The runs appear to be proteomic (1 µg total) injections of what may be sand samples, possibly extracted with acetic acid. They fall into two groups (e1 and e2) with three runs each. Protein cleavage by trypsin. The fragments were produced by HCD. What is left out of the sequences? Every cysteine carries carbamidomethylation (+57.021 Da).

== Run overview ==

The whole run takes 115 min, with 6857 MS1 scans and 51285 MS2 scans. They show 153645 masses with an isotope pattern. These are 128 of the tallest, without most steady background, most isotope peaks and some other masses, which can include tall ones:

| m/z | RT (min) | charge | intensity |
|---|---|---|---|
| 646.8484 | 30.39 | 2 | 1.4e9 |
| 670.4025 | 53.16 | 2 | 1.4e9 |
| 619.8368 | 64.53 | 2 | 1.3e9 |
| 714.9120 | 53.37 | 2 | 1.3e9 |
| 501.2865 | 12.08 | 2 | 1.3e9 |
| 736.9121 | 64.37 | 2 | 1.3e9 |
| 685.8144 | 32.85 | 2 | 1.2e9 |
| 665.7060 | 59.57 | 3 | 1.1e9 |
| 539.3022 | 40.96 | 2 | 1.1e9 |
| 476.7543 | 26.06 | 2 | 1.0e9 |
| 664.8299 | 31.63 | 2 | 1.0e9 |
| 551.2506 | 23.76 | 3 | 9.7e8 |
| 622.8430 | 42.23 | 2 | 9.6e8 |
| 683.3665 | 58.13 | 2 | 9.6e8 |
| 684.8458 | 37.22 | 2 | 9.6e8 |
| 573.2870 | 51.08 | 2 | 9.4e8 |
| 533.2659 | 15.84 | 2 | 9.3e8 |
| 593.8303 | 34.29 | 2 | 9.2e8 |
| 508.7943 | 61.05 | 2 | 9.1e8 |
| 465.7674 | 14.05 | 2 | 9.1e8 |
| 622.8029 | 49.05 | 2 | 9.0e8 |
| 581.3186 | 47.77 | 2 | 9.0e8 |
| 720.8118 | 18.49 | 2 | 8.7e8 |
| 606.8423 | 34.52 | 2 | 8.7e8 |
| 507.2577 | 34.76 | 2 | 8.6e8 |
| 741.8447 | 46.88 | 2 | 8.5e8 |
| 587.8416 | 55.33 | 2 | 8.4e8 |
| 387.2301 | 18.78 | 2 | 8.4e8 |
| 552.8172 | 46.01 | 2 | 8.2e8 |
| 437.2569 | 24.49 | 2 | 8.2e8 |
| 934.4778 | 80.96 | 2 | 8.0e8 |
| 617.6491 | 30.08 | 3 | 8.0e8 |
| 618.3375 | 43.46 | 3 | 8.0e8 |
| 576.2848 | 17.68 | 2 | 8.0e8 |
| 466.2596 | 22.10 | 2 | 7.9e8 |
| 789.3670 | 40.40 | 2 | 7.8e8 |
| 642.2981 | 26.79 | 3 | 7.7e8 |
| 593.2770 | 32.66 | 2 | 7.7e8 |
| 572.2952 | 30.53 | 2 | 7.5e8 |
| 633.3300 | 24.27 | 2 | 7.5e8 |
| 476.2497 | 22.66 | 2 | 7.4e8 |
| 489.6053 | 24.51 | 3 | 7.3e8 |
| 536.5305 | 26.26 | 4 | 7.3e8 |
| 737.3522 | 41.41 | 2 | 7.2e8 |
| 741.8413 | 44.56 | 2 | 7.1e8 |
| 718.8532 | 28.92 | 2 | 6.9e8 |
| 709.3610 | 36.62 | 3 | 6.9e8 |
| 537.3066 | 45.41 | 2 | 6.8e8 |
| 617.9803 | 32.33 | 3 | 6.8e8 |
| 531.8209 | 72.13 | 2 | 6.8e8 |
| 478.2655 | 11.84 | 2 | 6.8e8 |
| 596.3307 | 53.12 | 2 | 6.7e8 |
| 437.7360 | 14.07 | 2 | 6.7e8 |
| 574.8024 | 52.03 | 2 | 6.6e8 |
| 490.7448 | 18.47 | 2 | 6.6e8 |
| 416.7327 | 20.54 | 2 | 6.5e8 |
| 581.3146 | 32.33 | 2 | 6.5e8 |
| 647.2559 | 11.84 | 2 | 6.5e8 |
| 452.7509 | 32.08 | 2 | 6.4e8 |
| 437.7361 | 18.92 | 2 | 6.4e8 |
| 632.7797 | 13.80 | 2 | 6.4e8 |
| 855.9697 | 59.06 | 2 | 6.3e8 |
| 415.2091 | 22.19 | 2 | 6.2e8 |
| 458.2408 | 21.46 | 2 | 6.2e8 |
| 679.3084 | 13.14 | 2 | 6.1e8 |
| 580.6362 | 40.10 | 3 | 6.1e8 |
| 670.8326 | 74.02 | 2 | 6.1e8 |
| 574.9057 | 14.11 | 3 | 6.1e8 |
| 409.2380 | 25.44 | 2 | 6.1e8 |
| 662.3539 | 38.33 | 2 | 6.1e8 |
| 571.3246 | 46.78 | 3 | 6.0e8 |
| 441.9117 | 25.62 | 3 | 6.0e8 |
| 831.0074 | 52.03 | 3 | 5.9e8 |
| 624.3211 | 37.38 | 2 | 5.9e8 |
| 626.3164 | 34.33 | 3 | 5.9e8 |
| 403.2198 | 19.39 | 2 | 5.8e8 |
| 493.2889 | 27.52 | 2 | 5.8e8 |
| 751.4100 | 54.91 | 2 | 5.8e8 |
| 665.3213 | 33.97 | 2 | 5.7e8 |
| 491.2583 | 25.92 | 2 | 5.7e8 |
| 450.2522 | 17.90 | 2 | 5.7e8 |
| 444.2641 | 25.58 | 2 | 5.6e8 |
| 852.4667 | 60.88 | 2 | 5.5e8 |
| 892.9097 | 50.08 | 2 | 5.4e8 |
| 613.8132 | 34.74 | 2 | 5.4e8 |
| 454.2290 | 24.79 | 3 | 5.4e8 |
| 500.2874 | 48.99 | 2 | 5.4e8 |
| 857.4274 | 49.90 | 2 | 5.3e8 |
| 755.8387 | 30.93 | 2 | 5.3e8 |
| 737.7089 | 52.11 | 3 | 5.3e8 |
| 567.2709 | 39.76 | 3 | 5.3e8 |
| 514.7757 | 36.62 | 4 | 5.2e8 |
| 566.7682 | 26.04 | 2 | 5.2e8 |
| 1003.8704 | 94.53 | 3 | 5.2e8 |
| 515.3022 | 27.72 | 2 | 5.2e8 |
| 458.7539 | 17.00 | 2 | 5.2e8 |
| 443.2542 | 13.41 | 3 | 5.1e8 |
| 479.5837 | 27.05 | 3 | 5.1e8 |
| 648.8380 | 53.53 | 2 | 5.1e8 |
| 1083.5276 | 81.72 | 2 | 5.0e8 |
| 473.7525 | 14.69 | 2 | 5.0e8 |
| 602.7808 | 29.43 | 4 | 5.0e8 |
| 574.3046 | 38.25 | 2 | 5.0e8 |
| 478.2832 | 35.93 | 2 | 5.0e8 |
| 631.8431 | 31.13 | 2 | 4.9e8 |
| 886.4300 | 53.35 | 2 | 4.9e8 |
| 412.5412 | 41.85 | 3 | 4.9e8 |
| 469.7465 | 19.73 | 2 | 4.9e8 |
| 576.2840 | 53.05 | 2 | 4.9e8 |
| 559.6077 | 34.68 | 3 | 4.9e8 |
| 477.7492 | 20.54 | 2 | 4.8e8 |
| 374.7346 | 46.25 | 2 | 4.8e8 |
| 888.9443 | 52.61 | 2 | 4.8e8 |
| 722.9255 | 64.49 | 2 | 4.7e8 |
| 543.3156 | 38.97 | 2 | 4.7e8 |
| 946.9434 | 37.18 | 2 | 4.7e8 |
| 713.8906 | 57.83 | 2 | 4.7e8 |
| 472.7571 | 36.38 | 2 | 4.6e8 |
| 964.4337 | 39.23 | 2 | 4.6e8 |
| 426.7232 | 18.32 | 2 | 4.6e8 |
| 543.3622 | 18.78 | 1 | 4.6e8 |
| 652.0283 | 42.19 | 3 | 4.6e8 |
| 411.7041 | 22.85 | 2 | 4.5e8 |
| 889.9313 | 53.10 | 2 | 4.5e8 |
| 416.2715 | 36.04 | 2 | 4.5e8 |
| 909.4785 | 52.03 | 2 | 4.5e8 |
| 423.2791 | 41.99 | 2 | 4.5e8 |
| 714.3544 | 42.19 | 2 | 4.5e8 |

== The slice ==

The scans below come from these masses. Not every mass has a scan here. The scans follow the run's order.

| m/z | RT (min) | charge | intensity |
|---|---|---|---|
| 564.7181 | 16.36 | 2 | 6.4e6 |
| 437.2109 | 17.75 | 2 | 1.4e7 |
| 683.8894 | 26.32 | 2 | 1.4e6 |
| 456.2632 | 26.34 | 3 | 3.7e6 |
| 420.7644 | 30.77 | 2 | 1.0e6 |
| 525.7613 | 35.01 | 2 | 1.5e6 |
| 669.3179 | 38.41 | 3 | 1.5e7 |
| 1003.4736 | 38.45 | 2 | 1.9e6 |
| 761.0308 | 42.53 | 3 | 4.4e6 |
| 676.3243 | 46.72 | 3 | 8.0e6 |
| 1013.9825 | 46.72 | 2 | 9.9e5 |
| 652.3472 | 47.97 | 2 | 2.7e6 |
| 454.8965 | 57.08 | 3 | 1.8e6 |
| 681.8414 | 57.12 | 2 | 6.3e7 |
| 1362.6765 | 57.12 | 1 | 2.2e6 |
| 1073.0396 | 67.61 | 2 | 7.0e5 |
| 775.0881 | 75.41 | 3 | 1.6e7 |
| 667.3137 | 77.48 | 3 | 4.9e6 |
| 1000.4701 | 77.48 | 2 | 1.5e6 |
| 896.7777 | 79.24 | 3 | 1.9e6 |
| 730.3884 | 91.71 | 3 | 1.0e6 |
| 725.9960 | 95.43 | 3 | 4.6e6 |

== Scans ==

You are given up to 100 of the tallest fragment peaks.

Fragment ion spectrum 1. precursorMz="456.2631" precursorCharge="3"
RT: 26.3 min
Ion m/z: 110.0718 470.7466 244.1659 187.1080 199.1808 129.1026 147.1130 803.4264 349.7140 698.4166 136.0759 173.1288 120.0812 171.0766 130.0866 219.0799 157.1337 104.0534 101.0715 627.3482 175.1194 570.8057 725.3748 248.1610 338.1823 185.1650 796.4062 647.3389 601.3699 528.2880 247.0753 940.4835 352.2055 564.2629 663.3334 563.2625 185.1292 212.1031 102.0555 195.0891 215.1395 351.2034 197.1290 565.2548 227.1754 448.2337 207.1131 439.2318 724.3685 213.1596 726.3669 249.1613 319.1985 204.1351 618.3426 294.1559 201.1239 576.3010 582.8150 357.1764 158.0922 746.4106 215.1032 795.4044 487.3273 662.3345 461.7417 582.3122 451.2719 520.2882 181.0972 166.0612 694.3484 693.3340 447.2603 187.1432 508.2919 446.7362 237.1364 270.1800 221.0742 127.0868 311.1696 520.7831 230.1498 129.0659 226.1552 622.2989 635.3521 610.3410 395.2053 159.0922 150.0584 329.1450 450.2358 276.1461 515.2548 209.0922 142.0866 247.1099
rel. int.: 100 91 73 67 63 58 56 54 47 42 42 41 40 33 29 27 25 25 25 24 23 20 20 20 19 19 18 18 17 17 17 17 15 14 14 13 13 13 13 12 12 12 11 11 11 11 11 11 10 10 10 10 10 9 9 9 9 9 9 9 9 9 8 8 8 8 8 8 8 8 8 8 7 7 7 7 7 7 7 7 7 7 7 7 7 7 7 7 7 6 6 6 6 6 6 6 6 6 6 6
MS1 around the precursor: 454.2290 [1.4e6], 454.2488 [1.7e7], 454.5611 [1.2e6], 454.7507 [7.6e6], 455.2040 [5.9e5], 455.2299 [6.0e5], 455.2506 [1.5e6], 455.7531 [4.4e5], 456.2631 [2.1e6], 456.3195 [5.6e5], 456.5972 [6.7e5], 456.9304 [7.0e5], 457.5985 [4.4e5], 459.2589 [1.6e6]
Annotation: 147.1130 y1, 248.1610 y2, 319.1985 y3, 447.2603 y4, 576.3010 y5, 647.3389 y6, 746.4106 y7, 803.4264 y8, 940.4835 y9, 470.7466 y9++, 520.2882 y10++, 570.8057 y11++, 627.3482 y12++, 227.1754 b2, 129.1026 y1-H2O, 130.0866 y1-NH3, 230.1498 y2-H2O, 461.7417 y9-H2O++, 618.3426 y12-H2O++, 199.1808 a2, 294.1559 internal VHG, 329.1450 internal AEQ, 338.1823 internal TVH, 357.1764 internal GVAE, 395.2053 internal TVHG, 101.0715 imm. Q, 102.0555 imm. E, 110.0718 imm. H
What it could be:
1. ILTVHGVAEQATK, probability 99%

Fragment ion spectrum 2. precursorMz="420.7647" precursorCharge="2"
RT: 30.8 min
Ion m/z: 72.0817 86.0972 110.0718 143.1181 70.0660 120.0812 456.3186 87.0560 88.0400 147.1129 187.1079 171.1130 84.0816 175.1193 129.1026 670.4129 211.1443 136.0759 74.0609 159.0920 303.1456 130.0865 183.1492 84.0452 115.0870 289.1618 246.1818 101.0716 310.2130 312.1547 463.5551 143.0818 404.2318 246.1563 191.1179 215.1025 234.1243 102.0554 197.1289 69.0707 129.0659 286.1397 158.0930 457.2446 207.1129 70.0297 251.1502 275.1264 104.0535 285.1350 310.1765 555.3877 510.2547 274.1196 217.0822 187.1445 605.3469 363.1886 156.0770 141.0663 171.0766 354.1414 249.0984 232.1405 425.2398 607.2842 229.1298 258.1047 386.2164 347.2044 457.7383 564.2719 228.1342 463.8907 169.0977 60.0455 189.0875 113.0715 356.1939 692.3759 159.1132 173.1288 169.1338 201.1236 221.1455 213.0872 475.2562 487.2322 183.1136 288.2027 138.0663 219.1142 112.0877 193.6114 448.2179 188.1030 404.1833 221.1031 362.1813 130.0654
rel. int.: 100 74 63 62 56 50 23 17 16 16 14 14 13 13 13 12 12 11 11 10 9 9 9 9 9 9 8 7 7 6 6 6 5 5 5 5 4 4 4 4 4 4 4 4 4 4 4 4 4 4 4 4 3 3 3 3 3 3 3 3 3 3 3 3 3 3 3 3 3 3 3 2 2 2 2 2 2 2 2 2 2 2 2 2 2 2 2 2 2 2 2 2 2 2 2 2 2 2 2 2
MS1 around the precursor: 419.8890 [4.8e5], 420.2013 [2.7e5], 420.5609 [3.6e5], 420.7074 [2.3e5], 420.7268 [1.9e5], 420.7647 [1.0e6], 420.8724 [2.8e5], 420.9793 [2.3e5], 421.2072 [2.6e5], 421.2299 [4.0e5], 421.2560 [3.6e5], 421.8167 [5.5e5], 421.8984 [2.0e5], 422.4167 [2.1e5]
Annotation: 147.1129 y1, 246.1818 y2, 456.3186 y4, 555.3877 y5, 670.4129 y6, 171.1130 b2, 286.1397 b3, 129.1026 y1-H2O, 130.0865 y1-NH3, 143.1181 a2, 169.1338 internal VP-CO, 183.1492 internal PL-CO, 187.1079 internal VD-CO, 197.1289 internal VP, 211.1443 internal PL, 215.1025 internal VD, 310.2130 internal VPL, 312.1547 internal DVP, 425.2398 internal DVPL, 70.0660 imm. P, 72.0817 imm. V, 84.0816 imm. K-NH3, 86.0972 imm. L/I, 88.0400 imm. D
What it could be:
1. AVDVPLVK, probability 98%

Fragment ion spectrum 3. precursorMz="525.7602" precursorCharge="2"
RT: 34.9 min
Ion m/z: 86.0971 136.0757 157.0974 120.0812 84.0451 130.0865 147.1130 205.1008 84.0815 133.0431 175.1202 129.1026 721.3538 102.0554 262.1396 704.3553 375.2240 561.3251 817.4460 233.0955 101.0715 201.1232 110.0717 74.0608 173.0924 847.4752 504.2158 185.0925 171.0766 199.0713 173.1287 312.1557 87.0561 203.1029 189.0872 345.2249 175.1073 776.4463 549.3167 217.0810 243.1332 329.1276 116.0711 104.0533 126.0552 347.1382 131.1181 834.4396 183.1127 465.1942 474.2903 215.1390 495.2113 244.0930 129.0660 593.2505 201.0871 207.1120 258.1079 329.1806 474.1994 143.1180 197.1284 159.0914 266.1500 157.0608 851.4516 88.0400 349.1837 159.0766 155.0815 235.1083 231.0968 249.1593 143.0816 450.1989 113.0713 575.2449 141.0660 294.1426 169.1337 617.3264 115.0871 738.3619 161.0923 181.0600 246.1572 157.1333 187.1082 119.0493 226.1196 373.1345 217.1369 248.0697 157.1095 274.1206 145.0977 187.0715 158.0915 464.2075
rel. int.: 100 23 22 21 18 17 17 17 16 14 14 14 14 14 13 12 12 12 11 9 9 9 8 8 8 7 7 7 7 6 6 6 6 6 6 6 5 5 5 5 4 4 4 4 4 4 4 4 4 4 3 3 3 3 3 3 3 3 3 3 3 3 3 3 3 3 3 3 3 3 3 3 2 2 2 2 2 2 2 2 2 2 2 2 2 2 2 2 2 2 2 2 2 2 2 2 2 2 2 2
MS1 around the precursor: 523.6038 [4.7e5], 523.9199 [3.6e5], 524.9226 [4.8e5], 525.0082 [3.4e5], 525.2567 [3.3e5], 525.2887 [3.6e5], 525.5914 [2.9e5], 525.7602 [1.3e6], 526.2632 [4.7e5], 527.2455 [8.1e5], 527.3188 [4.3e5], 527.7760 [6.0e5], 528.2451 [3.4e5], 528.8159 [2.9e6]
Annotation: 147.1130 y1, 262.1396 y2, 375.2240 y3, 474.2903 y4, 561.3251 y5, 721.3538 y6, 834.4396 y7, 217.0810 b2, 129.1026 y1-H2O, 130.0865 y1-NH3, 199.0713 b2-H2O, 312.1557 b3-H2O, 102.0554 a1, 189.0872 a2, 329.1276 internal CSV-H2O, 347.1382 internal CSV, 84.0451 imm. E-H2O, 84.0815 imm. K-NH3, 86.0971 imm. L/I, 88.0400 imm. D, 133.0431 imm. C(cam)
What it could be:
1. ESLCSVLDK, probability 99%

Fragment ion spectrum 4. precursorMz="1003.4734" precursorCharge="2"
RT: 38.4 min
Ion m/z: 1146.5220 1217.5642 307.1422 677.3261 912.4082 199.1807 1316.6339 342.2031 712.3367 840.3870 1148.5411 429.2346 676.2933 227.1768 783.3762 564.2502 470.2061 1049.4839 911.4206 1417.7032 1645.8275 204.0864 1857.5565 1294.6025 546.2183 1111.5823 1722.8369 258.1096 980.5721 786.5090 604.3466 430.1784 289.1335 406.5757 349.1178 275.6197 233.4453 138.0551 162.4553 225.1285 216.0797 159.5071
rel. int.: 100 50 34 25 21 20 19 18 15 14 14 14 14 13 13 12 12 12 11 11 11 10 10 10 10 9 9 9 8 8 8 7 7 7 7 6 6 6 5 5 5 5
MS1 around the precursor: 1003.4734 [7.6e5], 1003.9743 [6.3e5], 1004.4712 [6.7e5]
Annotation: 307.1422 y2, 470.2061 y3, 712.3367 y5, 783.3762 y6, 912.4082 y7, 1049.4839 y8, 1146.5220 y9, 1217.5642 y10, 1316.6339 y11, 1417.7032 y12, 227.1768 b2, 342.2031 b3, 429.2346 b4, 1294.6025 b12, 289.1335 y2-H2O, 199.1807 a2, 349.1178 internal SCT, 677.3261 internal PHEAEL
What it could be:
1. LLDSCTVAPHEAELYCK, probability 99%

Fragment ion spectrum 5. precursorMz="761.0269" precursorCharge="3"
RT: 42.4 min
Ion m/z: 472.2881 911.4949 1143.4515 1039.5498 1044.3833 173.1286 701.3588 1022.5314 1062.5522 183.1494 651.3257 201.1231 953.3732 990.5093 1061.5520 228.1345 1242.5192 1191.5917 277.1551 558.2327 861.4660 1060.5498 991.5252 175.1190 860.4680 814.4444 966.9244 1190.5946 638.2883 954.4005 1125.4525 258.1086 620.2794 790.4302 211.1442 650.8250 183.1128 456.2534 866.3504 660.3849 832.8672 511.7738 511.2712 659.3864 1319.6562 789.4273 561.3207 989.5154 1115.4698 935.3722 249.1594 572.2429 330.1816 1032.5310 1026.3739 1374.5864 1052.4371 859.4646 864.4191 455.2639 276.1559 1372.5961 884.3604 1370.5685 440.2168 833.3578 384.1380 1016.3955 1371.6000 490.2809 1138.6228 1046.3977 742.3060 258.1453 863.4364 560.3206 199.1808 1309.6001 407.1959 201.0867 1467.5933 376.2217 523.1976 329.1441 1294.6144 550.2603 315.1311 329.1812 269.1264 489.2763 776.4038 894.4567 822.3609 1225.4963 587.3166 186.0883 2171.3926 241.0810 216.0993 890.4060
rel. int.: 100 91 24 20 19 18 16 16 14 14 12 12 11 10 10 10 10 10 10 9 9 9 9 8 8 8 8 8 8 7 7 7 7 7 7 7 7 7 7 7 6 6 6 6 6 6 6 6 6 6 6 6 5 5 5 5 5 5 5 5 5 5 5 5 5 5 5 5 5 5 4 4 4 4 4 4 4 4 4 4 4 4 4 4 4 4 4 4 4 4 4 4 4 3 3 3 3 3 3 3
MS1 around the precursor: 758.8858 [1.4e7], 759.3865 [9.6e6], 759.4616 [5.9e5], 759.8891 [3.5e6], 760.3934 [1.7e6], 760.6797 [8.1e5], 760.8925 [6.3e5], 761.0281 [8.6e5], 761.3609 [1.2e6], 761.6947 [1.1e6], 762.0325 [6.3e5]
Annotation: 175.1190 y1, 472.2881 y4, 587.3166 y5, 701.3588 y6, 814.4444 y7, 911.4949 y8, 456.2534 y8++, 1039.5498 y9, 1138.6228 y10, 315.1311 b3, 638.2883 b6, 884.3604 b8, 1044.3833 b9, 1143.4515 b10, 572.2429 b10++, 1242.5192 b11, 1370.5685 b12, 455.2639 y4-NH3, 228.1345 y4-NH3++, 894.4567 y8-NH3, 1022.5314 y9-NH3, 511.2712 y9-H2O++, 511.7738 y9-NH3++, 620.2794 b6-H2O, 866.3504 b8-H2O, 1026.3739 b9-H2O, 1125.4525 b10-H2O, 1225.4963 b11-NH3, 1016.3955 a9, 173.1286 internal SL-CO, 183.1128 internal SL-H2O, 183.1494 internal PI-CO, 186.0883 internal GQ, 201.1231 internal SL, 211.1442 internal PI, 216.0993 internal QS, 440.2168 internal PIND
What it could be:
1. EGQSVHMDCVVQPINDPSLR, probability 98%

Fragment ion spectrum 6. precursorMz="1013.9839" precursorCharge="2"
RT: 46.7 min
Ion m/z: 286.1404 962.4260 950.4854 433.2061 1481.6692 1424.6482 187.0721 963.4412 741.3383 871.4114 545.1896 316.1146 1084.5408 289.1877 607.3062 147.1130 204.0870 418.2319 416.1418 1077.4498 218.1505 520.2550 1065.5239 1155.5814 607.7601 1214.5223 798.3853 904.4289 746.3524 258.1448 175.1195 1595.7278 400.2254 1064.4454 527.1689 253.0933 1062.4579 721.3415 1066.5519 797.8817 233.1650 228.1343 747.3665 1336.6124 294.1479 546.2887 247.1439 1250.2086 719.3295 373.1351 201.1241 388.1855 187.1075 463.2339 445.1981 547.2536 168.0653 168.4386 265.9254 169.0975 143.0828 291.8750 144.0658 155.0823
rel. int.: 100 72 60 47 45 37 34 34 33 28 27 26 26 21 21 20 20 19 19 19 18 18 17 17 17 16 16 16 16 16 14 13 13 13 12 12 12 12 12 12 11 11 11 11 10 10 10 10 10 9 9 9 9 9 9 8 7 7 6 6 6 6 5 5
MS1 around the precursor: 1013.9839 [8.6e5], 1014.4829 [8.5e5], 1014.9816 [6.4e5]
Annotation: 147.1130 y1, 218.1505 y2, 289.1877 y3, 418.2319 y4, 962.4260 y9, 1077.4498 y10, 1214.5223 y11, 607.7601 y11++, 1424.6482 y13, 1481.6692 y14, 741.3383 y14++, 797.8817 y15++, 871.4114 y16++, 187.0721 b2, 286.1404 b3, 433.2061 b4, 546.2887 b5, 201.1241 y2-NH3, 258.1448 a3, 143.0828 internal AA, 155.0823 internal GP, 247.1439 internal VF, 253.0933 internal HD, 316.1146 internal ADE, 463.2339 internal PLHD, 798.3853 y15++ M+1
What it could be:
1. DAVFIGPLHDPCTADEAAK, probability 99%

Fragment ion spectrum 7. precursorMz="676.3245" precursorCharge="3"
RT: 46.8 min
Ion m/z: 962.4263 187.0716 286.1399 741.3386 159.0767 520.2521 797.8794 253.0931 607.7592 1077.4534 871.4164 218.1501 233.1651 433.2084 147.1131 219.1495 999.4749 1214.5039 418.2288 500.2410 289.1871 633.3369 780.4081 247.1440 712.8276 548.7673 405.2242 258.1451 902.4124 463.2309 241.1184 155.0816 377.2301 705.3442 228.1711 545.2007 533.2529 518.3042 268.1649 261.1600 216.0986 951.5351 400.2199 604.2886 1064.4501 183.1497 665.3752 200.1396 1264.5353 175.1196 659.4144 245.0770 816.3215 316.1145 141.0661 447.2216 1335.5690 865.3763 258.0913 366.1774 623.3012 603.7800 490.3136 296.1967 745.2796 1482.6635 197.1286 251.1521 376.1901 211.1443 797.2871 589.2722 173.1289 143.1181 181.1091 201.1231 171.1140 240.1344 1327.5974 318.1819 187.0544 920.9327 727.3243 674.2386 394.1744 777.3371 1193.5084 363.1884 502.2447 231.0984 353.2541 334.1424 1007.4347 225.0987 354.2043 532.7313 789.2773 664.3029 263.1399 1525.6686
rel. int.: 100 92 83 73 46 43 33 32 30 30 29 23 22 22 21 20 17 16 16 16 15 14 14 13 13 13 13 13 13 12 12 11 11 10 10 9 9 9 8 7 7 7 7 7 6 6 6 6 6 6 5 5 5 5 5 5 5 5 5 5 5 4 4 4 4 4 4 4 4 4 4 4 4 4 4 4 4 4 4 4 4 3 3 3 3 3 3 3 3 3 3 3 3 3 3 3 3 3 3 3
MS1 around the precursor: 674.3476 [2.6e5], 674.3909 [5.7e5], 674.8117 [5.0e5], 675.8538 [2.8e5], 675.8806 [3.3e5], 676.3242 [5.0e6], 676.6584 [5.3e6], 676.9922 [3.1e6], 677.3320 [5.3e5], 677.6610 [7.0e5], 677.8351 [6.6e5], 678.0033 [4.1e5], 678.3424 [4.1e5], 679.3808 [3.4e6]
The same neutral mass as scan 6, at another charge and at about the same time. Shared peaks include scan 6's y4, y9, y10, y11, y11++, y14++, y15++ and y16++.
Annotation: 147.1131 y1, 218.1501 y2, 289.1871 y3, 418.2288 y4, 533.2529 y5, 604.2886 y6, 705.3442 y7, 865.3763 y8, 962.4263 y9, 1077.4534 y10, 1214.5039 y11, 607.7592 y11++, 1327.5974 y12, 664.3029 y12++, 712.8276 y13++, 741.3386 y14++, 797.8794 y15++, 871.4164 y16++, 187.0716 b2, 286.1399 b3, 433.2084 b4, 200.1396 y2-H2O, 201.1231 y2-NH3, 400.2199 y4-H2O, 159.0767 a2, 258.1451 a3, 143.1181 internal AV-CO, 155.0816 internal GP, 171.1140 internal AV, 183.1497 internal PL-CO, 211.1443 internal PL, 219.1495 internal VF-CO, 225.0987 internal HD-CO, 233.1651 internal FI-CO, 245.0770 internal DE, 247.1440 internal VF, 251.1521 internal LH, 253.0931 internal HD, 258.0913 internal PC, 261.1600 internal FI, 268.1649 internal IGP, 316.1145 internal ADE, 318.1819 internal AVF, 366.1774 internal LHD, 405.2242 internal GPLH, 463.2309 internal PLHD, 545.2007 internal PCTAD
What it could be:
1. DAVFIGPLHDPCTADEAAK, probability 99%

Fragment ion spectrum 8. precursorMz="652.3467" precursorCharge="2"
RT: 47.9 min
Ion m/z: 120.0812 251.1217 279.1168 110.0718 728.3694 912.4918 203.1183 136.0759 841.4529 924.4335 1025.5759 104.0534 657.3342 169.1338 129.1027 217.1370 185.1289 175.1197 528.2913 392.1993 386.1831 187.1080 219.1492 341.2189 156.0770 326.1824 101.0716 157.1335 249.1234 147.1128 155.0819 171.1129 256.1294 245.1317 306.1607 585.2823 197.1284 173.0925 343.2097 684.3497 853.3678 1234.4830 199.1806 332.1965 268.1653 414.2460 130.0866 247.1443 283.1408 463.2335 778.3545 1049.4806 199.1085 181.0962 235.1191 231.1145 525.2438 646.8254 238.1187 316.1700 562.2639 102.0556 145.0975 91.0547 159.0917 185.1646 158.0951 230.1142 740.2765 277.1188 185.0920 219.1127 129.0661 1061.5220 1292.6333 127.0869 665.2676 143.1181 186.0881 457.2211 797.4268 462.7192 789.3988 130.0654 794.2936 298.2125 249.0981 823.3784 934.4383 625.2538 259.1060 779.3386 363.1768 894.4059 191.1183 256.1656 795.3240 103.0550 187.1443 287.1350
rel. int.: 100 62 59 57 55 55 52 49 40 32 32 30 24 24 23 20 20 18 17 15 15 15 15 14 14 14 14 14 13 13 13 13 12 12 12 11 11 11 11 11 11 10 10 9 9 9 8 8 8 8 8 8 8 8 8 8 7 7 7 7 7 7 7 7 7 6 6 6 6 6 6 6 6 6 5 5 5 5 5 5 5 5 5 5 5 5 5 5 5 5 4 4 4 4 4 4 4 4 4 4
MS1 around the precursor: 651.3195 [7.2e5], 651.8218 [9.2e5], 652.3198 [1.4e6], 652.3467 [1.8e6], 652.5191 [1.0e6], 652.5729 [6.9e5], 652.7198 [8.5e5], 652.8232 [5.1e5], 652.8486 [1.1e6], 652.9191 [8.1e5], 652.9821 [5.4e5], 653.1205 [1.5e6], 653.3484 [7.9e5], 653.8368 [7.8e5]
Annotation: 175.1197 y1, 343.2097 y3, 414.2460 y4, 528.2913 y5, 657.3342 y6, 728.3694 y7, 841.4529 y8, 912.4918 y9, 1025.5759 y10, 279.1168 b2, 392.1993 b3, 463.2335 b4, 158.0951 y1-NH3, 326.1824 y3-NH3, 251.1217 a2, 256.1656 internal ALA, 283.1408 internal NAP, 298.2125 internal IAL, 316.1700 internal MIA, 102.0556 imm. E, 104.0534 imm. M, 120.0812 imm. F
What it could be:
1. FMIALAENAPAR, probability 99%

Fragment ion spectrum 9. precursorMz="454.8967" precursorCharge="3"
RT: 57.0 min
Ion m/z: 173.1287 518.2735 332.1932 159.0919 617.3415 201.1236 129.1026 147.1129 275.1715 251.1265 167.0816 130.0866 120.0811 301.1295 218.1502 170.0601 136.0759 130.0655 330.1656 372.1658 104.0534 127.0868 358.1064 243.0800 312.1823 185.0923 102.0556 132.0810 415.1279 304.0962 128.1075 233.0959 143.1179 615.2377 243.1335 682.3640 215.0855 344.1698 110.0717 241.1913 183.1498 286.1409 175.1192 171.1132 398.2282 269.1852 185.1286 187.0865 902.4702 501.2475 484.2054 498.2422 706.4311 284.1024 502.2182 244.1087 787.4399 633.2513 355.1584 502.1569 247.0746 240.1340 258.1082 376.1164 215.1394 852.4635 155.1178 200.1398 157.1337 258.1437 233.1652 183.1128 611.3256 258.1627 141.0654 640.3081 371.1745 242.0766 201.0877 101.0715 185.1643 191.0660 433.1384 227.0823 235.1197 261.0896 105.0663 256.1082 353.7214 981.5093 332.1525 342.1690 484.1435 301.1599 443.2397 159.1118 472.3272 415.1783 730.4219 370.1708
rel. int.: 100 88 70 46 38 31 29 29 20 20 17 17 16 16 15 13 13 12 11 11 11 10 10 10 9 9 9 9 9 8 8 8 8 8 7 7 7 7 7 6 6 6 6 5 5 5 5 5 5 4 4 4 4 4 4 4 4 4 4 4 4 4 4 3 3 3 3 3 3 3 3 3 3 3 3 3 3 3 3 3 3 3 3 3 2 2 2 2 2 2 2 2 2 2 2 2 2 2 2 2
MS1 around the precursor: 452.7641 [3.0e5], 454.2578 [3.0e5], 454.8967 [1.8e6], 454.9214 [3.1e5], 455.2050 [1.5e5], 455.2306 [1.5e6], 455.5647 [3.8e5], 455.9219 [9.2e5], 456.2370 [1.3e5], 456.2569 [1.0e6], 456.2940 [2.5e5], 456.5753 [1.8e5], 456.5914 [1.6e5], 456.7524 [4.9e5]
Annotation: 147.1129 y1, 218.1502 y2, 275.1715 y3, 332.1932 y4, 518.2735 y5, 617.3415 y6, 730.4219 y7, 787.4399 y8, 902.4702 y9, 201.1236 b2, 330.1656 b3, 633.2513 b6, 129.1026 y1-H2O, 130.0866 y1-NH3, 200.1398 y2-H2O, 258.1437 y3-NH3, 501.2475 y5-NH3, 251.1265 y5-NH3++, 183.1128 b2-H2O, 173.1287 a2, 143.1179 internal GL-CO, 171.1132 internal GL, 215.1394 internal IE-CO, 233.0959 internal EM-CO, 243.0800 internal EM-H2O, 243.1335 internal IE, 244.1087 internal WG, 247.0746 internal MD, 261.0896 internal EM, 286.1409 internal DGL, 301.1295 internal WGG, 304.0962 internal MDG, 358.1064 internal EMD-H2O, 372.1658 internal WGGA, 376.1164 internal EMD, 433.1384 internal EMDG, 102.0556 imm. E, 104.0534 imm. M, 159.0919 imm. W
What it could be:
1. SIEMDGLVWGGAK, probability 99%

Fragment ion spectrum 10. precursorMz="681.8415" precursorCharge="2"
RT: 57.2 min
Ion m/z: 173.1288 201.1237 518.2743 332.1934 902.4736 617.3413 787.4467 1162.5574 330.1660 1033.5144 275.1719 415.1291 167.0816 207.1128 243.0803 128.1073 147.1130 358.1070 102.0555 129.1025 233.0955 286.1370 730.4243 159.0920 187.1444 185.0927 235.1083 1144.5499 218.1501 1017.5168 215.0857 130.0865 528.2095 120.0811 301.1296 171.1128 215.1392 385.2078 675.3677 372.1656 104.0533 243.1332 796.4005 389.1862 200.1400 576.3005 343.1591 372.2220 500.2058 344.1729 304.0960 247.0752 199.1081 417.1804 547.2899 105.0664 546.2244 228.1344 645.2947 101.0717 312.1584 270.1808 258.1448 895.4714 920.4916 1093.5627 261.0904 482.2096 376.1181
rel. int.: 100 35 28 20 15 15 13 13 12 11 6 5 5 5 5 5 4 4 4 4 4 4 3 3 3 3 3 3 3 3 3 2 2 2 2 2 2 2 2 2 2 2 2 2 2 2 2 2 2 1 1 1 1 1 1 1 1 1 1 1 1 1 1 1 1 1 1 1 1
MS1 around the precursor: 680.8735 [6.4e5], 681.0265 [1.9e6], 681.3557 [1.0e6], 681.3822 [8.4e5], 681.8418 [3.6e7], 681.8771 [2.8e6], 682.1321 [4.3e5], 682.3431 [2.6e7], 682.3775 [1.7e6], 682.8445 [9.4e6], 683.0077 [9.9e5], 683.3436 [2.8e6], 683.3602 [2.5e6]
Same neutral mass as scan 9, in a different charge state and at about the same time. Recurring here: that scan's y2, y3, y4, y5, y6, y7, y8 and y9.
Annotation: 147.1130 y1, 218.1501 y2, 275.1719 y3, 332.1934 y4, 518.2743 y5, 617.3413 y6, 730.4243 y7, 787.4467 y8, 902.4736 y9, 1033.5144 y10, 1162.5574 y11, 201.1237 b2, 330.1660 b3, 129.1025 y1-H2O, 130.0865 y1-NH3, 200.1400 y2-H2O, 258.1448 y3-NH3, 1144.5499 y11-H2O, 312.1584 b3-H2O, 173.1288 a2, 171.1128 internal GL, 215.1392 internal IE-CO, 233.0955 internal EM-CO, 243.0803 internal EM-H2O, 243.1332 internal IE, 247.0752 internal MD, 261.0904 internal EM, 270.1808 internal GLV, 301.1296 internal WGG, 304.0960 internal MDG, 358.1070 internal EMD-H2O, 372.1656 internal WGGA, 376.1181 internal EMD, 385.2078 internal DGLV, 417.1804 internal MDGL, 102.0555 imm. E, 104.0533 imm. M, 159.0920 imm. W
What it could be:
1. SIEMDGLVWGGAK, probability 99%

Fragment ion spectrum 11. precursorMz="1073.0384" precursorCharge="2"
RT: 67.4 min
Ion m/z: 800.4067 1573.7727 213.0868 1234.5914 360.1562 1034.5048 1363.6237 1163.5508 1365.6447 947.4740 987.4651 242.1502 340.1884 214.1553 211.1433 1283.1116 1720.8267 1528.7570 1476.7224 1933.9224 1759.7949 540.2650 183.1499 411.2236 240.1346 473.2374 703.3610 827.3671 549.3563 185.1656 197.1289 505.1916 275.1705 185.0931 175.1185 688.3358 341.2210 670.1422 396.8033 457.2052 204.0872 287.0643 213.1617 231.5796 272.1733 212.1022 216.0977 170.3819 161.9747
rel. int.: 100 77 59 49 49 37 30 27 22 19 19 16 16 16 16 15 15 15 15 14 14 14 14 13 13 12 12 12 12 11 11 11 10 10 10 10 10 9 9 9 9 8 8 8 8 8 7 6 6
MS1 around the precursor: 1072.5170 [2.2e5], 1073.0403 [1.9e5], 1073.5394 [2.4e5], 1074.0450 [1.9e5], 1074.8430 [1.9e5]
Annotation: 175.1185 y1, 272.1733 y2, 703.3610 y6, 800.4067 y7, 947.4740 y8, 1034.5048 y9, 1163.5508 y10, 1234.5914 y11, 1363.6237 y12, 1476.7224 y13, 1573.7727 y14, 1720.8267 y15, 213.1617 b2, 185.1656 a2, 183.1499 internal PL-CO, 185.0931 internal PD-CO, 197.1289 internal VP, 211.1433 internal PL, 212.1022 internal PN, 213.0868 internal PD, 340.1884 internal PLE, 360.1562 internal PDF, 411.2236 internal PLEA, 473.2374 internal DFPL, 540.2650 internal PLEAE
What it could be:
1. IVPDFPLEAESFPGPNYPR, probability 99%

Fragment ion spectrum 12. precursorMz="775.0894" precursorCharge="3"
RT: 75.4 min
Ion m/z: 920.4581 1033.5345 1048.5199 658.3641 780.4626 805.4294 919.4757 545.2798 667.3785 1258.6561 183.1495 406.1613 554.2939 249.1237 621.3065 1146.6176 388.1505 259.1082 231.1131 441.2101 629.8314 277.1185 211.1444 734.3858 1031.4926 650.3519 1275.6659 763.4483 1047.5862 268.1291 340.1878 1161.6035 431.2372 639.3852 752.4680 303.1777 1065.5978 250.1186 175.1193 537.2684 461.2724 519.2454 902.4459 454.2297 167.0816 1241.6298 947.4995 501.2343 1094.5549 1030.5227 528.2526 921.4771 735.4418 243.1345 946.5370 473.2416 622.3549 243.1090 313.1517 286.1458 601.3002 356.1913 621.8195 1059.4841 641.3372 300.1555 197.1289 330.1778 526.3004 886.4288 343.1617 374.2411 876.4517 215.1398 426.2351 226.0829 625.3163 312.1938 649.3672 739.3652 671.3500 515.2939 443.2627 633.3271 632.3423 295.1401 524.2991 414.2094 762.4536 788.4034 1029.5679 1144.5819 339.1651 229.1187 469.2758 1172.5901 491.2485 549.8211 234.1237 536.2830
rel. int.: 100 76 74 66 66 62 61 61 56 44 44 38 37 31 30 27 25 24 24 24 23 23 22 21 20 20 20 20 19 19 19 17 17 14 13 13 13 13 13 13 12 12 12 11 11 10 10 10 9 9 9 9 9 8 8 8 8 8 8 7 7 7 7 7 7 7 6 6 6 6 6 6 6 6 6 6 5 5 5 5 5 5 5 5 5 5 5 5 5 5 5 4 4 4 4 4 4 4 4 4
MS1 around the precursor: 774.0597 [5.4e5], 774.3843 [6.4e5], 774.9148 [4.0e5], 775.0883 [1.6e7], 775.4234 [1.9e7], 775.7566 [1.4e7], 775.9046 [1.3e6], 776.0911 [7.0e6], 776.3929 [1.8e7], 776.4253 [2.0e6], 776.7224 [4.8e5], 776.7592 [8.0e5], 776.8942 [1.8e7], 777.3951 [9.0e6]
Annotation: 175.1193 y1, 303.1777 y2, 431.2372 y3, 545.2798 y4, 658.3641 y5, 805.4294 y6, 919.4757 y7, 1048.5199 y8, 1161.6035 y9, 1258.6561 y10, 629.8314 y10++, 211.1444 b2, 312.1938 b3, 426.2351 b4, 554.2939 b5, 667.3785 b6, 780.4626 b7, 1065.5978 b10, 414.2094 y3-NH3, 528.2526 y4-NH3, 641.3372 y5-NH3, 788.4034 y6-NH3, 902.4459 y7-NH3, 1031.4926 y8-NH3, 1144.5819 y9-NH3, 1241.6298 y10-NH3, 671.3500 y11-H2O++, 536.2830 b5-H2O, 537.2684 b5-NH3, 649.3672 b6-H2O, 650.3519 b6-NH3, 762.4536 b7-H2O, 946.5370 b9-H2O, 1047.5862 b10-H2O, 183.1495 a2, 526.3004 a5, 639.3852 a6, 752.4680 a7, 215.1398 internal IE-CO, 243.1090 internal NQ, 243.1345 internal IE, 295.1401 internal PTN-H2O, 313.1517 internal PTN, 340.1878 internal PIE, 356.1913 internal NQL, 441.2101 internal PTNQ, 454.2297 internal PIEN, 469.2758 internal NQLL, 601.3002 internal PIENF, 625.3163 internal PSTPIE
What it could be:
1. LPTNQLLPSTPIENFLNQQR, probability 99%

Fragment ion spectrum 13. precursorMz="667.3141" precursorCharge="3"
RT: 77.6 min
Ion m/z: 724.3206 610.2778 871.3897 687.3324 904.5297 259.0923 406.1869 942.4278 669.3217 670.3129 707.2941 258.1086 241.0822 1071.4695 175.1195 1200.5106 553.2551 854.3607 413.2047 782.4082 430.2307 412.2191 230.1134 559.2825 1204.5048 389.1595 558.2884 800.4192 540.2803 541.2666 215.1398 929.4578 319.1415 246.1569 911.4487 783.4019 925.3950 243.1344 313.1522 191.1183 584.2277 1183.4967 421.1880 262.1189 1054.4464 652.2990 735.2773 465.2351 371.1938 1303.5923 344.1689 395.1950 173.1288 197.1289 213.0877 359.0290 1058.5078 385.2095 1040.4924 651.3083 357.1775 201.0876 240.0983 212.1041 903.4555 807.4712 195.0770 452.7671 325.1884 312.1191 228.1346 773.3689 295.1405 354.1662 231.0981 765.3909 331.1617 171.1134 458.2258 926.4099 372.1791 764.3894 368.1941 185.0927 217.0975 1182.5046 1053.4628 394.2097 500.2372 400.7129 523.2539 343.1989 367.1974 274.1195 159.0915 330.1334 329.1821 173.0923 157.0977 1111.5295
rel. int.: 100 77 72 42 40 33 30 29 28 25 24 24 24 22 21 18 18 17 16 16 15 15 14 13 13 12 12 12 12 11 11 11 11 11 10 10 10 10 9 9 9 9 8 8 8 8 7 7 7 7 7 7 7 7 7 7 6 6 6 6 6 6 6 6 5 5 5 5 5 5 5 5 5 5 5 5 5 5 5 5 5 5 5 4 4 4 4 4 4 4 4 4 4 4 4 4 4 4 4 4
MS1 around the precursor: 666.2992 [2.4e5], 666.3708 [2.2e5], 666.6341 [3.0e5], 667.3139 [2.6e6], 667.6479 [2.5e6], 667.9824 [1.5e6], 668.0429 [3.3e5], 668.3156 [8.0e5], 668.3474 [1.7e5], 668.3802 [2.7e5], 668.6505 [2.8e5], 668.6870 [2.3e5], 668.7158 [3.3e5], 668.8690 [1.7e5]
Annotation: 175.1195 y1, 246.1569 y2, 406.1869 y3, 553.2551 y4, 610.2778 y5, 724.3206 y6, 871.3897 y7, 942.4278 y8, 1071.4695 y9, 1200.5106 y10, 230.1134 b2, 331.1617 b3, 430.2307 b4, 558.2884 b5, 687.3324 b6, 800.4192 b7, 929.4578 b8, 1058.5078 b9, 389.1595 y3-NH3, 707.2941 y6-NH3, 854.3607 y7-NH3, 925.3950 y8-NH3, 1053.4628 y9-H2O, 1054.4464 y9-NH3, 1182.5046 y10-H2O, 1183.4967 y10-NH3, 212.1041 b2-H2O, 213.0877 b2-NH3, 313.1522 b3-H2O, 412.2191 b4-H2O, 413.2047 b4-NH3, 540.2803 b5-H2O, 541.2666 b5-NH3, 669.3217 b6-H2O, 782.4082 b7-H2O, 911.4487 b8-H2O, 1040.4924 b9-H2O, 1111.5295 b10-H2O, 173.0923 internal EA-CO, 201.0876 internal EA, 215.1398 internal EI-CO, 228.1346 internal VQ, 231.0981 internal EE-CO, 240.0983 internal QE-H2O, 241.0822 internal EE-H2O, 243.1344 internal EI, 258.1086 internal QE, 259.0923 internal EE, 262.1189 internal FN, 319.1415 internal FNG, 329.1821 internal TVQ, 354.1662 internal EIE-H2O, 357.1775 internal VQE, 371.1938 internal QEI, 372.1791 internal EIE, 458.2258 internal TVQE, 500.2372 internal QEIE
What it could be:
1. QTTVQEIEEAFNGFCAR, probability 99%

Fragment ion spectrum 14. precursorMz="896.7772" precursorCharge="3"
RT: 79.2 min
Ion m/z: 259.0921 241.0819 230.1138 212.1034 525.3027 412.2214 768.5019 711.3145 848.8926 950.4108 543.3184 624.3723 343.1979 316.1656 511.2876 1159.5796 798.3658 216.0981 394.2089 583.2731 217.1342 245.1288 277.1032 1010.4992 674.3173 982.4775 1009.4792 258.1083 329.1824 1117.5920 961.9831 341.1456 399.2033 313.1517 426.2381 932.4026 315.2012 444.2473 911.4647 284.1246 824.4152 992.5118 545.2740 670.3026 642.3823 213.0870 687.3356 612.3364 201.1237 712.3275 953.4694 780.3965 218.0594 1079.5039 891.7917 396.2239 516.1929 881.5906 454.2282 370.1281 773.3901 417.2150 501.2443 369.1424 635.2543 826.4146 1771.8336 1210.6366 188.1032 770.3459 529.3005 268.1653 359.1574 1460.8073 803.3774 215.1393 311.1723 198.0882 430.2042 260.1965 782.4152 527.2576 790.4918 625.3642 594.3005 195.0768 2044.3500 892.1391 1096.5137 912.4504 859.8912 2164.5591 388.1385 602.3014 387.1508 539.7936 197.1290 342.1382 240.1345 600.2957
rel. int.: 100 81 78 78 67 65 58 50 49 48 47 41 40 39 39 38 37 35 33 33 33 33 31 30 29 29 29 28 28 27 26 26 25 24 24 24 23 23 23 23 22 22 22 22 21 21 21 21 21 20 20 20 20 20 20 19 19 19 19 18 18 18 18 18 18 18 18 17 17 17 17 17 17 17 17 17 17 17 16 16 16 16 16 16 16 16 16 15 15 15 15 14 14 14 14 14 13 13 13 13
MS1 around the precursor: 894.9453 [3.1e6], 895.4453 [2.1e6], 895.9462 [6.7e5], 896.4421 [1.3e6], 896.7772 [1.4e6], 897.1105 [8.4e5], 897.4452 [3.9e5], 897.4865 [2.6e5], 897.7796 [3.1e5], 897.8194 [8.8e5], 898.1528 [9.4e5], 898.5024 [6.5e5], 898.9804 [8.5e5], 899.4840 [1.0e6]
Annotation: 277.1032 y2, 635.2543 y5, 950.4108 y8, 230.1138 b3, 343.1979 b4, 444.2473 b5, 543.3184 b6, 642.3823 b7, 259.0921 y2-H2O, 388.1385 y3-H2O, 516.1929 y4-H2O, 932.4026 y8-H2O, 212.1034 b3-H2O, 426.2381 b5-H2O, 525.3027 b6-H2O, 624.3723 b7-H2O, 315.2012 a4, 284.1246 internal PAD, 316.1656 internal PFA, 341.1456 internal PADG, 359.1574 internal TQE, 369.1424 internal QEE-H2O, 387.1508 internal QEE, 396.2239 internal IANP, 417.2150 internal PFAT, 454.2282 internal PADGL, 545.2740 internal PFATQ, 583.2731 internal PADGLE, 674.3173 internal PFATQE
What it could be:
1. GTAITVVSPADGLEQIANPFATQEEE as its M+1 isotope, probability 90%

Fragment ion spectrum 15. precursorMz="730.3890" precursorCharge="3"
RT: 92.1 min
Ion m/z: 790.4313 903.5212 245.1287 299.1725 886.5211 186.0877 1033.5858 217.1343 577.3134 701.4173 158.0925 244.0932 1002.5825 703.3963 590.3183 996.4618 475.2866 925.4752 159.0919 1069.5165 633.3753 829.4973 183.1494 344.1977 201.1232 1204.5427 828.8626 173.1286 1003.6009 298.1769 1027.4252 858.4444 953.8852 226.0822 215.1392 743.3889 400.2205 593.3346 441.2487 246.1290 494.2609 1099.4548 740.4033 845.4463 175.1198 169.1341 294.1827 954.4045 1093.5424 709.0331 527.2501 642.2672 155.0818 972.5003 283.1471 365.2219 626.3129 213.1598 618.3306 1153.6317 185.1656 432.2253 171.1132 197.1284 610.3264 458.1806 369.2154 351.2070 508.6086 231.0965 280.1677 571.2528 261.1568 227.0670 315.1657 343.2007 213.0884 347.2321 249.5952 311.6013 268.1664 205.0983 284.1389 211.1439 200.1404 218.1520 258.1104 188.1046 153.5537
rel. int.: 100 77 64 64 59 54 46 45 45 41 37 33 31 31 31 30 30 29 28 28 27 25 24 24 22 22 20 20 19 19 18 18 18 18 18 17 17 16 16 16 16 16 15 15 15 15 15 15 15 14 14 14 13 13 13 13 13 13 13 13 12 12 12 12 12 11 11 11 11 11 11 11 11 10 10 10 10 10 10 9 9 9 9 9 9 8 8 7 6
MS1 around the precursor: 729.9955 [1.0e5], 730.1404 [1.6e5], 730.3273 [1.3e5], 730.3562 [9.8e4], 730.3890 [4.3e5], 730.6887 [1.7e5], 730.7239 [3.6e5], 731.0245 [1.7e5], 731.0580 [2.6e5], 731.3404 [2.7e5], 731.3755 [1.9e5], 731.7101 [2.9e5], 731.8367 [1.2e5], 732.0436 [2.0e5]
Annotation: 347.2321 y3, 475.2866 y4, 590.3183 y5, 703.3963 y6, 790.4313 y7, 903.5212 y8, 1002.5825 y9, 186.0877 b2, 299.1725 b3, 400.2205 b4, 343.2007 y6-H2O++, 626.3129 b7-NH3, 158.0925 a2
What it could be:
1. NAITAATEAACLVLSIDQTVK, probability 99%
Likely interfering peptide: DQMTIAQEEIFGPVMTIIR, 3+, precursor 731.38. Ions: 175.1198 y1, 244.0932 b2, 633.3753 y5, 829.4973 y7, 886.5211 y8, 1033.5858 y9

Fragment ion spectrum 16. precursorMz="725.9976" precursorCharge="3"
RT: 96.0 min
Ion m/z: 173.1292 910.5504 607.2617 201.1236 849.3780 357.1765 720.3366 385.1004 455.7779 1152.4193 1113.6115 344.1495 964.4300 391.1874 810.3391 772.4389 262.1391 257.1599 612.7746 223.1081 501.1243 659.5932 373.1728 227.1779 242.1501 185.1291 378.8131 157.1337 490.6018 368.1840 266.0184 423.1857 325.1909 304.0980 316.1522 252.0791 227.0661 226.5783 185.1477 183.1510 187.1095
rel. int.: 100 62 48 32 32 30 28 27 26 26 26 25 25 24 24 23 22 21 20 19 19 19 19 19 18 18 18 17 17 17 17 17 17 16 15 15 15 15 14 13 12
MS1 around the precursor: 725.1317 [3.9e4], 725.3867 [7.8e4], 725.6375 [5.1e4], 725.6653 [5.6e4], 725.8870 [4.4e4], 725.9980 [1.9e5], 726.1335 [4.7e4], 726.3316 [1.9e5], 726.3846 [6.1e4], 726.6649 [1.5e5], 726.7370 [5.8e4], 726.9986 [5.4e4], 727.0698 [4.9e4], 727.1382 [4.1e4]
Annotation: no ion series assigned
What it could be: unknown

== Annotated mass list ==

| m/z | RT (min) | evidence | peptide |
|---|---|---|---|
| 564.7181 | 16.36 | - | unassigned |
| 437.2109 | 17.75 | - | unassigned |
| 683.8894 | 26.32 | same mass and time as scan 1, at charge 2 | ILTVHGVAEQATK |
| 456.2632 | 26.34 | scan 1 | ILTVHGVAEQATK |
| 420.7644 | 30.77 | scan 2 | AVDVPLVK |
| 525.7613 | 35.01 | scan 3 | ESLCSVLDK |
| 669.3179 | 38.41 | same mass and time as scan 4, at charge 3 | LLDSCTVAPHEAELYCK |
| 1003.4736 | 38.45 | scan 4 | LLDSCTVAPHEAELYCK |
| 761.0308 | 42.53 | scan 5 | EGQSVHMDCVVQPINDPSLR |
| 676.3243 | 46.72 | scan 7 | DAVFIGPLHDPCTADEAAK |
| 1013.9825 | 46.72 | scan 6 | DAVFIGPLHDPCTADEAAK |
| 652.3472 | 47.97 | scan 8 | FMIALAENAPAR |
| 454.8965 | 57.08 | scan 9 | SIEMDGLVWGGAK |
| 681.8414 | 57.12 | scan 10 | SIEMDGLVWGGAK |
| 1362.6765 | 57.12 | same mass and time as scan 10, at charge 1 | SIEMDGLVWGGAK |
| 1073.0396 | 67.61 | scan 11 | IVPDFPLEAESFPGPNYPR |
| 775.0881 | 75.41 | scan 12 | LPTNQLLPSTPIENFLNQQR |
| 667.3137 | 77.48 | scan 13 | QTTVQEIEEAFNGFCAR |
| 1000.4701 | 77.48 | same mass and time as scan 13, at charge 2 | QTTVQEIEEAFNGFCAR |
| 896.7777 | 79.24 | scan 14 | GTAITVVSPADGLEQIANPFATQEEE as its M+1 isotope |
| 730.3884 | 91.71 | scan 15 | NAITAATEAACLVLSIDQTVK |
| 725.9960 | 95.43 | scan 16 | unassigned |